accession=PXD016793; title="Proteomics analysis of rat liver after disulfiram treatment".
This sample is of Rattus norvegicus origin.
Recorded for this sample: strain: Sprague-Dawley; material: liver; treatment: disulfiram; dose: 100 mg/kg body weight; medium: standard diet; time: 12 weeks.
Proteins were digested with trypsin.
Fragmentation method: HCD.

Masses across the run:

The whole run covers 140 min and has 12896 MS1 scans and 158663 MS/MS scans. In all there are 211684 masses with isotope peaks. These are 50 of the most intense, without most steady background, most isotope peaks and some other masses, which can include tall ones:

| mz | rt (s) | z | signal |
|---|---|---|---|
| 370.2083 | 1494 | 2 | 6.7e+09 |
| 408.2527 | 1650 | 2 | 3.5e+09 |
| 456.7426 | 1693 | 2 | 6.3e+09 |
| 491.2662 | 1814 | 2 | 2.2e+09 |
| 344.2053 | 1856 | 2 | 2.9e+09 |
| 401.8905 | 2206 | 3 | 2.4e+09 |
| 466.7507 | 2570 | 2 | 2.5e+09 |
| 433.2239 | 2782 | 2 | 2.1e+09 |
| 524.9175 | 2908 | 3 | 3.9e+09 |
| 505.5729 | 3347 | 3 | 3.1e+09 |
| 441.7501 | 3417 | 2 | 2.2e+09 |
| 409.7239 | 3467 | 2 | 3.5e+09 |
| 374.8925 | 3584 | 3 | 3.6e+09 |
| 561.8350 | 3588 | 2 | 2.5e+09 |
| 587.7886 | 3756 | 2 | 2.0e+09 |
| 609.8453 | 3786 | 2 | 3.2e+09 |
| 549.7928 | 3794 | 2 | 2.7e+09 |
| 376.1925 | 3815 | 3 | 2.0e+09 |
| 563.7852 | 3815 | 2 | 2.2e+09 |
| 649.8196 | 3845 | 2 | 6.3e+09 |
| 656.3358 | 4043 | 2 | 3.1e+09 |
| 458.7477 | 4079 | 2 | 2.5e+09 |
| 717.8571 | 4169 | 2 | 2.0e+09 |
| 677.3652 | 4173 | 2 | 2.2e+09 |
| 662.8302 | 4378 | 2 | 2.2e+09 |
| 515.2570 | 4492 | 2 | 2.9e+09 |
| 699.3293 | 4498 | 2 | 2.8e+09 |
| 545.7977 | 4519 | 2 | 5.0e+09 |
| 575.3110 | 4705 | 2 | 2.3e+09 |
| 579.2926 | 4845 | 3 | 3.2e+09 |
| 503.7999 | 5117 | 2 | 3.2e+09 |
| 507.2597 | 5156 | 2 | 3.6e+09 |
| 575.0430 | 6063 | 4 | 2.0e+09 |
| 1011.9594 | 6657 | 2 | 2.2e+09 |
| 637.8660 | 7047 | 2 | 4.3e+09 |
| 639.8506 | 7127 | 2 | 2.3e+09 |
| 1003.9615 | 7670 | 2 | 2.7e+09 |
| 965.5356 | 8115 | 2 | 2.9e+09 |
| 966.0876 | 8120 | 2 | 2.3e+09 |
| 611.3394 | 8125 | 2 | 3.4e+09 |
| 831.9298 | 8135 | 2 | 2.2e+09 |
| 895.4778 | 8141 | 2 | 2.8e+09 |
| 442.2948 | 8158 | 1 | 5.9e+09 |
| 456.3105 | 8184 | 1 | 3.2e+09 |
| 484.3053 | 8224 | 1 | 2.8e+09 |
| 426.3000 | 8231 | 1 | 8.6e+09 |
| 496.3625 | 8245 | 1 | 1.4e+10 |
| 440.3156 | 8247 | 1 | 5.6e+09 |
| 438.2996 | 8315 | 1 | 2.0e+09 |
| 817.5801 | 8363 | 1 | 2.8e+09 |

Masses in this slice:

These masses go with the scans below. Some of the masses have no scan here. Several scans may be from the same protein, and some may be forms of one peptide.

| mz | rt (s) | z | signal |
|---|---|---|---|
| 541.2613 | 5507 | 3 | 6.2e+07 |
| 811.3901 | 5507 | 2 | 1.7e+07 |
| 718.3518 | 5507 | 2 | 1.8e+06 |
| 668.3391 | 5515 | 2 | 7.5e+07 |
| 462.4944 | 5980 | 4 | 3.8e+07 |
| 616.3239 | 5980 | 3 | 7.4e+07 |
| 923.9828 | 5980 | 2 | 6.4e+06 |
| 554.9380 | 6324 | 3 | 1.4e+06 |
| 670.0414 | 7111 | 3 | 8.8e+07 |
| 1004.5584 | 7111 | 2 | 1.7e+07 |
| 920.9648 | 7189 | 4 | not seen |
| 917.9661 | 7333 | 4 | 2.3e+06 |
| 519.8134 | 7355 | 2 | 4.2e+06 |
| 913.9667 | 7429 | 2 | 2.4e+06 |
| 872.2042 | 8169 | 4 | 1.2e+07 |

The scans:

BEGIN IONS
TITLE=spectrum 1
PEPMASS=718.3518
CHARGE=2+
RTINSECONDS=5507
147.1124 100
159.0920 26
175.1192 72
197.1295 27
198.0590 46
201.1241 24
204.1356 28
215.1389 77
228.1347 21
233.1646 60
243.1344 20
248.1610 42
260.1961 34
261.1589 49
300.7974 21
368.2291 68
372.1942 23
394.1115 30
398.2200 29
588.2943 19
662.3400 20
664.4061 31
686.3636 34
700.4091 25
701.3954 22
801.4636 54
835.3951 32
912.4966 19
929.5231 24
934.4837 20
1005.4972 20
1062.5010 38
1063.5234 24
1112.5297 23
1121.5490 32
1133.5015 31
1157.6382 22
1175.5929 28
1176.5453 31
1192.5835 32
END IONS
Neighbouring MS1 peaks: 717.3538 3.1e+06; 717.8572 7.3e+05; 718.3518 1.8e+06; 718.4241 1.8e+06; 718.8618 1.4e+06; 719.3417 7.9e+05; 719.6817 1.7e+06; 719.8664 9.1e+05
Best match: M(ox)MDLQHGSLFLK
Match confidence: 55%
Other contenders: MM(ox)DLQHGSLFLK - 35%
The peaks do not settle the modification site.
Source protein: L-lactate dehydrogenase A chain (Ldha, P04642)
Fragment annotation for the leading candidate:
y1 +K: 147.1124
y2 +L: 260.1961
y6: 664.4061
y7 +H: 801.4636
y8 +Q: 929.5231
y10 +DL: 1157.6382
b3 +M(ox)MD: 394.1115
y8-NH3: 912.4966
b10-CH4SO: 1112.5297
prec-CH4SO²⁺: 686.3636

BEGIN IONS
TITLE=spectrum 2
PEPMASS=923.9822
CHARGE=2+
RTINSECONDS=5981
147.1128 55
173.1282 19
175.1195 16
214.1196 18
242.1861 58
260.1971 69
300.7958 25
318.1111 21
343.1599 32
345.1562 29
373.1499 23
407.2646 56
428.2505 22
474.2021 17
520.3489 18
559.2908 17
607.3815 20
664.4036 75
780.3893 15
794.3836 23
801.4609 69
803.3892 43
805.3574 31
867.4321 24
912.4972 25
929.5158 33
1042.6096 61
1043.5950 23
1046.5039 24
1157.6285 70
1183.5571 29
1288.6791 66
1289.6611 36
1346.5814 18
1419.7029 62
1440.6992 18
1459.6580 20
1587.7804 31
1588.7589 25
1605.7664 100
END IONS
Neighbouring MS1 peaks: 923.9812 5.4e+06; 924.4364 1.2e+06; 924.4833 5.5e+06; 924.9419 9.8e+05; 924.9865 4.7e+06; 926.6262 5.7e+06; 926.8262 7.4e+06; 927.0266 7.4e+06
Best match: LKGEMMDLQHGSLFLK
Match confidence: 99%
Source protein: L-lactate dehydrogenase A chain (Ldha, P04642)
Fragment annotation:
y1 +K: 147.1128
y2 +L: 260.1971
y3 +F: 407.2646
y4 +L: 520.3489
y5 +S: 607.3815
y6 +G: 664.4036
y7 +H: 801.4609
y8 +Q: 929.5158
y9 +L: 1042.6096
y10 +D: 1157.6285
y11 +M: 1288.6791
y12 +M: 1419.7029
y14 +GE: 1605.7664
y14²⁺: 803.3892
y15²⁺ +K: 867.4321
b2 +LK: 242.1861
b4 +GE: 428.2505
b5 +M: 559.2908
b7 +MD: 805.3574
b9 +LQ: 1046.5039
b10 +H: 1183.5571
b13 +GSL: 1440.6992
b14 +F: 1587.7804
b14²⁺: 794.3836
y8-NH3: 912.4972
y14-NH3: 1588.7589
int GEM: 318.1111

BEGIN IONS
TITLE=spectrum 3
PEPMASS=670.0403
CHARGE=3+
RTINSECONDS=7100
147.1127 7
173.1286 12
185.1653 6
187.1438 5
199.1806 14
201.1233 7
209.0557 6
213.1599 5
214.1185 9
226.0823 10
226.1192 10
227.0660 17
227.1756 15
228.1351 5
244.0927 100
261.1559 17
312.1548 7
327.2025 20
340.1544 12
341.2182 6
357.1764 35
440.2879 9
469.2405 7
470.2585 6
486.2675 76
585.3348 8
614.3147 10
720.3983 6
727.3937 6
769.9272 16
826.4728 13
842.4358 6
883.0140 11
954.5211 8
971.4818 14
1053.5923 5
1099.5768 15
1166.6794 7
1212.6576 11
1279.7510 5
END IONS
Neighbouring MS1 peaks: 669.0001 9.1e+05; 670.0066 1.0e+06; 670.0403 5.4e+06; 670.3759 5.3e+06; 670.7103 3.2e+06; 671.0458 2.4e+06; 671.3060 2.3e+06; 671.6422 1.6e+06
Best match: DQLIVNLLKEEQVPQNK
Match confidence: 99%
Source protein: L-lactate dehydrogenase A chain (Ldha, P04642)
Fragment annotation:
y1 +K: 147.1127
y2 +N: 261.1559
y4 +PQ: 486.2675
y5 +V: 585.3348
y7 +EQ: 842.4358
y8 +E: 971.4818
y9 +K: 1099.5768
y10 +L: 1212.6576
y12²⁺ +NL: 720.3983
y13²⁺ +V: 769.9272
y14²⁺ +I: 826.4728
y15²⁺ +L: 883.0140
b2 +DQ: 244.0927
b3 +L: 357.1764
b4 +I: 470.2585
b10: 1166.6794
y4-NH3: 469.2405
b2-H2O: 226.0823
b2-NH3: 227.0660
int IV-CO: 185.1653
int LI-CO: 199.1806
int IV: 213.1599
int VN: 214.1185
int PQ: 226.1192
int LI: 227.1756
int NL: 228.1351
int IVN: 327.2025
int NLL: 341.2182
int LIVN: 440.2879

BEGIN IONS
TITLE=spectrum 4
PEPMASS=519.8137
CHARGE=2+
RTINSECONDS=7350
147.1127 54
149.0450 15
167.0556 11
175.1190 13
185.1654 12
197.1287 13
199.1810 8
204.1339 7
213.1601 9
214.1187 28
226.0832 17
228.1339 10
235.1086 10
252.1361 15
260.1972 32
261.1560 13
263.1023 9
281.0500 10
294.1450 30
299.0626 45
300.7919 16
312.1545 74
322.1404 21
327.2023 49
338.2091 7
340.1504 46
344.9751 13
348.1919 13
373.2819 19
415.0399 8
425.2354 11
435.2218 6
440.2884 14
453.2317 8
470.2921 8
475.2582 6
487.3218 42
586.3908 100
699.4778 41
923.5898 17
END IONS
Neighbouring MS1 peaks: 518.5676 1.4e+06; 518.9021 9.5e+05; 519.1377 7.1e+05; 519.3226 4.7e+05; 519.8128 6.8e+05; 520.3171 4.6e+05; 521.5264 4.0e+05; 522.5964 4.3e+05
Best match: DQ(-nh3)LIVNLLK
Match confidence: 65%
Other contenders: none of these - 35%
Source protein: L-lactate dehydrogenase A chain (Ldha, P04642), if the peptide is right
Fragment annotation:
y1 +K: 147.1127
y2 +L: 260.1972
y3 +L: 373.2819
y4 +N: 487.3218
y5 +V: 586.3908
y6 +I: 699.4778
y8 +Q(-nh3)L: 923.5898
b3 +DQ(-nh3)L: 340.1504
b4 +I: 453.2317
y4-NH3: 470.2921
b3-H2O: 322.1404
b4-H2O: 435.2218
a3: 312.1545
int IV-CO: 185.1654
int IV: 213.1601
int VN: 214.1187
int NL: 228.1339
int IVN: 327.2023
int Q(-nh3)LI: 338.2091
int LIVN: 440.2884

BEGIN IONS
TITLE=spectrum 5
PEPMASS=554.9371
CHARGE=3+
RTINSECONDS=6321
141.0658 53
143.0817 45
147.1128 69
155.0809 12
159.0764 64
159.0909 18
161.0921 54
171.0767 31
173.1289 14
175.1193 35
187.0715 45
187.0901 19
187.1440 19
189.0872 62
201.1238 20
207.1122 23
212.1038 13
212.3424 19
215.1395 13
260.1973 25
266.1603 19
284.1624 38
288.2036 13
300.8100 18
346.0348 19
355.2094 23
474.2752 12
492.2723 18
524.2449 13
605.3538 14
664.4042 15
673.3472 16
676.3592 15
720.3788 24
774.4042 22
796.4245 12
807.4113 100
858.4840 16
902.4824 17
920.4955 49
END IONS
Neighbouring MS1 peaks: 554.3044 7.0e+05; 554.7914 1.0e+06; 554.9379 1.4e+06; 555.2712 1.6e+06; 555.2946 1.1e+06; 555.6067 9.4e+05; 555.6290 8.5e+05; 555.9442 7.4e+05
Best match: GEMMDLQH(cam)GSLFLK
Match confidence: 40%
Other contenders: none of these - 60%
Source protein: L-lactate dehydrogenase A chain (Ldha, P04642), if the peptide is right
Fragment annotation:
y1 +K: 147.1128
y2 +L: 260.1973
y6: 664.4042
y7 +H(cam): 858.4840
y11²⁺: 673.3472
b2 +GE: 187.0715
a2: 159.0764

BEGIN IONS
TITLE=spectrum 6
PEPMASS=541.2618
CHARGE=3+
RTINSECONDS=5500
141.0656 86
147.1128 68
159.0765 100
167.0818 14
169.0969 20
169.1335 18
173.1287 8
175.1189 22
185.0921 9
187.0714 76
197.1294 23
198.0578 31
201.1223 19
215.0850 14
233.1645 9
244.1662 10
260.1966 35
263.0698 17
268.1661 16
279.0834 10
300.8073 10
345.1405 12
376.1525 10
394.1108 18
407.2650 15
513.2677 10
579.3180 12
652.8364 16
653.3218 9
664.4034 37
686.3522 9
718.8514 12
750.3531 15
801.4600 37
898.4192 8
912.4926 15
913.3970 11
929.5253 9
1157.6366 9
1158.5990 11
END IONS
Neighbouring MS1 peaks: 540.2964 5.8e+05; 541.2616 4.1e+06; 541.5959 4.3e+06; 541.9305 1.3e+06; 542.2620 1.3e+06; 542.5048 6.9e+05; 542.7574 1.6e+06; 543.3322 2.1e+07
Against scan 2, this peptide measures about 225.19 Da lighter. Shared peaks include that scan's y1, y2, y3, y6, y7, y8 and y10.
Best match: GEMM(ox)DLQHGSLFLK
Match confidence: 95%
Source protein: L-lactate dehydrogenase A chain (Ldha, P04642)
Fragment annotation:
y1 +K: 147.1128
y2 +L: 260.1966
y3 +F: 407.2650
y6 +GSL: 664.4034
y7 +H: 801.4600
y8 +Q: 929.5253
y10 +DL: 1157.6366
y10²⁺: 579.3180
y11²⁺ +M(ox): 652.8364
b2 +GE: 187.0714
y8-NH3: 912.4926
a2: 159.0765
int SL-CO: 173.1287
int SL: 201.1223
int M(ox)D: 263.0698
int MM(ox): 279.0834
int M(ox)DL: 376.1525
int MM(ox)D: 394.1108

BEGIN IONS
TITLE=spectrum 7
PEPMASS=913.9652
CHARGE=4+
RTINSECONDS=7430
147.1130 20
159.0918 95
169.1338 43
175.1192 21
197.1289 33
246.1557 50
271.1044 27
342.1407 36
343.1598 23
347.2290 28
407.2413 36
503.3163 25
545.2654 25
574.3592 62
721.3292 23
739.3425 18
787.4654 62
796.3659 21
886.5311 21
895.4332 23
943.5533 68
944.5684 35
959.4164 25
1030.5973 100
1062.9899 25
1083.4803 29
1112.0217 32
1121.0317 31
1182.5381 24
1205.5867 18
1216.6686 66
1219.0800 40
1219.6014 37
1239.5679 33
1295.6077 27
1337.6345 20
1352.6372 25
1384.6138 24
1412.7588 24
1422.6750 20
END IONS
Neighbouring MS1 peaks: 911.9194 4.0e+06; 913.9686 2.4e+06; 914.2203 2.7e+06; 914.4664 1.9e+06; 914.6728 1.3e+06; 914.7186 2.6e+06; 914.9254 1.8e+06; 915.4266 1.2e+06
Best match: LGVHPLSC(cam)HGW(ox)VLGEHGDSSVPVWSGVNVAGVSLK
Match confidence: 20%
Other contenders: LGVHP(ox)LSC(cam)HGWVLGEHGDSSVPVWSGVNVAGVSLK - 5%; none of these - 75%
The peaks do not settle the modification site.
Source protein: L-lactate dehydrogenase A chain (Ldha, P04642), if the peptide is right
Fragment annotation for the leading candidate:
y1 +K: 147.1130
y3 +SL: 347.2290
y5 +GV: 503.3163
y6 +A: 574.3592
y8 +NV: 787.4654
y9 +V: 886.5311
y10 +G: 943.5533
y11 +S: 1030.5973
y12 +W: 1216.6686
b4: 407.2413
b21²⁺: 1121.0317
b23²⁺ +PV: 1219.0800
b21-H2O²⁺: 1112.0217
int VP-CO: 169.1338
int VP: 197.1289
imm(W): 159.0918

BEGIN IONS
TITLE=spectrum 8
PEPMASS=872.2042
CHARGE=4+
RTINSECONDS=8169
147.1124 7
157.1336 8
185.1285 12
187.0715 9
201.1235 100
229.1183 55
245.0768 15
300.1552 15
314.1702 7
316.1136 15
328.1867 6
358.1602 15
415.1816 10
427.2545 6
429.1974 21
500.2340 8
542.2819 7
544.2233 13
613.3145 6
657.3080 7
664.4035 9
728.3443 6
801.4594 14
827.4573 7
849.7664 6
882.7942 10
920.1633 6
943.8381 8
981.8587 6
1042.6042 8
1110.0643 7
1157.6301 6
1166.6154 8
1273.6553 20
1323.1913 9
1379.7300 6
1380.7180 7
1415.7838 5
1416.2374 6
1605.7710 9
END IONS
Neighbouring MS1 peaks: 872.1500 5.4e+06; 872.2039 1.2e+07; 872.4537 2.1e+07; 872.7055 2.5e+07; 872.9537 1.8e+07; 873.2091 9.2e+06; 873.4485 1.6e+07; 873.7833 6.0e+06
Relative to scan 2, this peptide measures about 1638.84 Da heavier. The peaks in common include scan 2's y1, y6, y7, y9, y10 and y14.
Best match: DLADELALVDVIEDKLKGEMMDLQHGSLFLK
Match confidence: 99%
Source protein: L-lactate dehydrogenase A chain (Ldha, P04642)
Fragment annotation:
y1 +K: 147.1124
y6: 664.4035
y7 +H: 801.4594
y9 +LQ: 1042.6042
y10 +D: 1157.6301
y14: 1605.7710
y19²⁺: 1110.0643
y20²⁺ +I: 1166.6154
y22²⁺ +DV: 1273.6553
y23²⁺ +V: 1323.1913
y24²⁺ +L: 1379.7300
y24³⁺: 920.1633
y25³⁺ +A: 943.8381
b2 +DL: 229.1183
b3 +A: 300.1552
b4 +D: 415.1816
b5 +E: 544.2233
b6 +L: 657.3080
b7 +A: 728.3443
a2: 201.1235
int LA-CO: 157.1336
int LA: 185.1285
int AD: 187.0715
int DE: 245.0768
int ELA: 314.1702
int ADE: 316.1136
int LVD: 328.1867
int DEL: 358.1602
int ELAL: 427.2545
int LADE: 429.1974

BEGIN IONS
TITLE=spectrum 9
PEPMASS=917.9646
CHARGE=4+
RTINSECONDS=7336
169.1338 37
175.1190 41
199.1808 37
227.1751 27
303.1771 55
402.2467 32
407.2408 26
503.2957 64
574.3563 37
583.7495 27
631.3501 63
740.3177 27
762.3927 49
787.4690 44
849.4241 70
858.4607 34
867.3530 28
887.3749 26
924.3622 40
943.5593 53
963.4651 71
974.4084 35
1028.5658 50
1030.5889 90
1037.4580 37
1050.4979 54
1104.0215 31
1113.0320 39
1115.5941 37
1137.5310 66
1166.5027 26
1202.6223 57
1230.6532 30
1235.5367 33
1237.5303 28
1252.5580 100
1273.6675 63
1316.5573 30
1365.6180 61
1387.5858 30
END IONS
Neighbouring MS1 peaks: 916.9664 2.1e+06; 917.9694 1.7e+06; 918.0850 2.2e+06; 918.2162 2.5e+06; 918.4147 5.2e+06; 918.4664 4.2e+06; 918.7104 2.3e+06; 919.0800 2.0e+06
Best match: LGVHPLSC(cam)HGWVLGEHGDSSVPVW(diox)SGVNVAGVSLK
Match confidence: 35%
Other contenders: none of these - 65%
Source protein: L-lactate dehydrogenase A chain (Ldha, P04642), if the peptide is right
Fragment annotation:
y6: 574.3563
y8 +NV: 787.4690
y10 +GV: 943.5593
y11 +S: 1030.5889
b4: 407.2408
b21²⁺: 1113.0320
y12-H2O: 1230.6532
b21-H2O²⁺: 1104.0215

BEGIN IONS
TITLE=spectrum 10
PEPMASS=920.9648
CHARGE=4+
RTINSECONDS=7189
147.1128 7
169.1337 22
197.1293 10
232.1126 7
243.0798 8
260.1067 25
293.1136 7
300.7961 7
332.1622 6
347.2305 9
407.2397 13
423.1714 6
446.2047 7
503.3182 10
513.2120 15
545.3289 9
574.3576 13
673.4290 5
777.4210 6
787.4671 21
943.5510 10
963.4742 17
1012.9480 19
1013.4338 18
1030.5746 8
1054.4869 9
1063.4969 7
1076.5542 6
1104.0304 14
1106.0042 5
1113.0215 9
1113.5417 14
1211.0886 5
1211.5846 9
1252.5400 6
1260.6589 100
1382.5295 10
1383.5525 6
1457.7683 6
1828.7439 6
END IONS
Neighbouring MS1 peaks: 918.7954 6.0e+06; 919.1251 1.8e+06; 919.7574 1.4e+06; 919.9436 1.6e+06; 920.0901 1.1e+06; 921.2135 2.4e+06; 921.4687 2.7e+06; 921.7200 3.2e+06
Best match: LGVHPLSC(cam)HGWVLGEHGDSSVPVWSGVNVDGVSLK
Match confidence: 60%
Other contenders: none of these - 40%
Source protein: a variant or close relative of L-lactate dehydrogenase A chain (Ldha, P04642), if the peptide is right
Fragment annotation:
y1 +K: 147.1128
y3 +SL: 347.2305
y5 +GV: 503.3182
y12: 1260.6589
b4: 407.2397
b20²⁺: 1063.4969
b21²⁺ +V: 1113.0215
b23²⁺ +PV: 1211.0886
b20-H2O²⁺: 1054.4869
b21-H2O²⁺: 1104.0304
b23²⁺+i: 1211.5846

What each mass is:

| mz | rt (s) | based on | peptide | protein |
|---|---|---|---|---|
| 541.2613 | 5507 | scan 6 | GEMM(ox)DLQHGSLFLK | Ldha |
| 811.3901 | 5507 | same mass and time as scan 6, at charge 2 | GEMM(ox)DLQHGSLFLK | Ldha |
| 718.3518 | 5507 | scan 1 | M(ox)MDLQHGSLFLK (site uncertain) | Ldha |
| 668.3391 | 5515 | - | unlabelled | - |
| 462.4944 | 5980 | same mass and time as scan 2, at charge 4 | LKGEMMDLQHGSLFLK | Ldha |
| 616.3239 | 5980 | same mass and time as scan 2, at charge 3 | LKGEMMDLQHGSLFLK | Ldha |
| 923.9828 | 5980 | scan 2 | LKGEMMDLQHGSLFLK | Ldha |
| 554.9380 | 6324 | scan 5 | GEMMDLQH(cam)GSLFLK (only a guess) | Ldha, if the peptide is right |
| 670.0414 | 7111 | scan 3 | DQLIVNLLKEEQVPQNK | Ldha |
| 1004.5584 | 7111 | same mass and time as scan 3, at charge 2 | DQLIVNLLKEEQVPQNK | Ldha |
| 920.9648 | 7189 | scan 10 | LGVHPLSC(cam)HGWVLGEHGDSSVPVWSGVNVDGVSLK (uncertain) | a variant or close relative of Ldha, if the peptide is right |
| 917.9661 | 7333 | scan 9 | LGVHPLSC(cam)HGWVLGEHGDSSVPVW(diox)SGVNVAGVSLK (only a guess) | Ldha, if the peptide is right |
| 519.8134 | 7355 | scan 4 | DQ(-nh3)LIVNLLK (uncertain) | Ldha, if the peptide is right |
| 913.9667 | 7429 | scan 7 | LGVHPLSC(cam)HGW(ox)VLGEHGDSSVPVWSGVNVAGVSLK (only a guess) | Ldha, if the peptide is right |
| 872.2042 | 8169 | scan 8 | DLADELALVDVIEDKLKGEMMDLQHGSLFLK | Ldha |

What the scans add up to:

- Scans 1, 2, 3, 6 and 8: 5 peptides of L-lactate dehydrogenase A chain (Ldha, P04642). These scans cover residues 6-22 and 43-73 of its 332 residues. Scans 4, 5, 7, 9 and 10 may belong here too.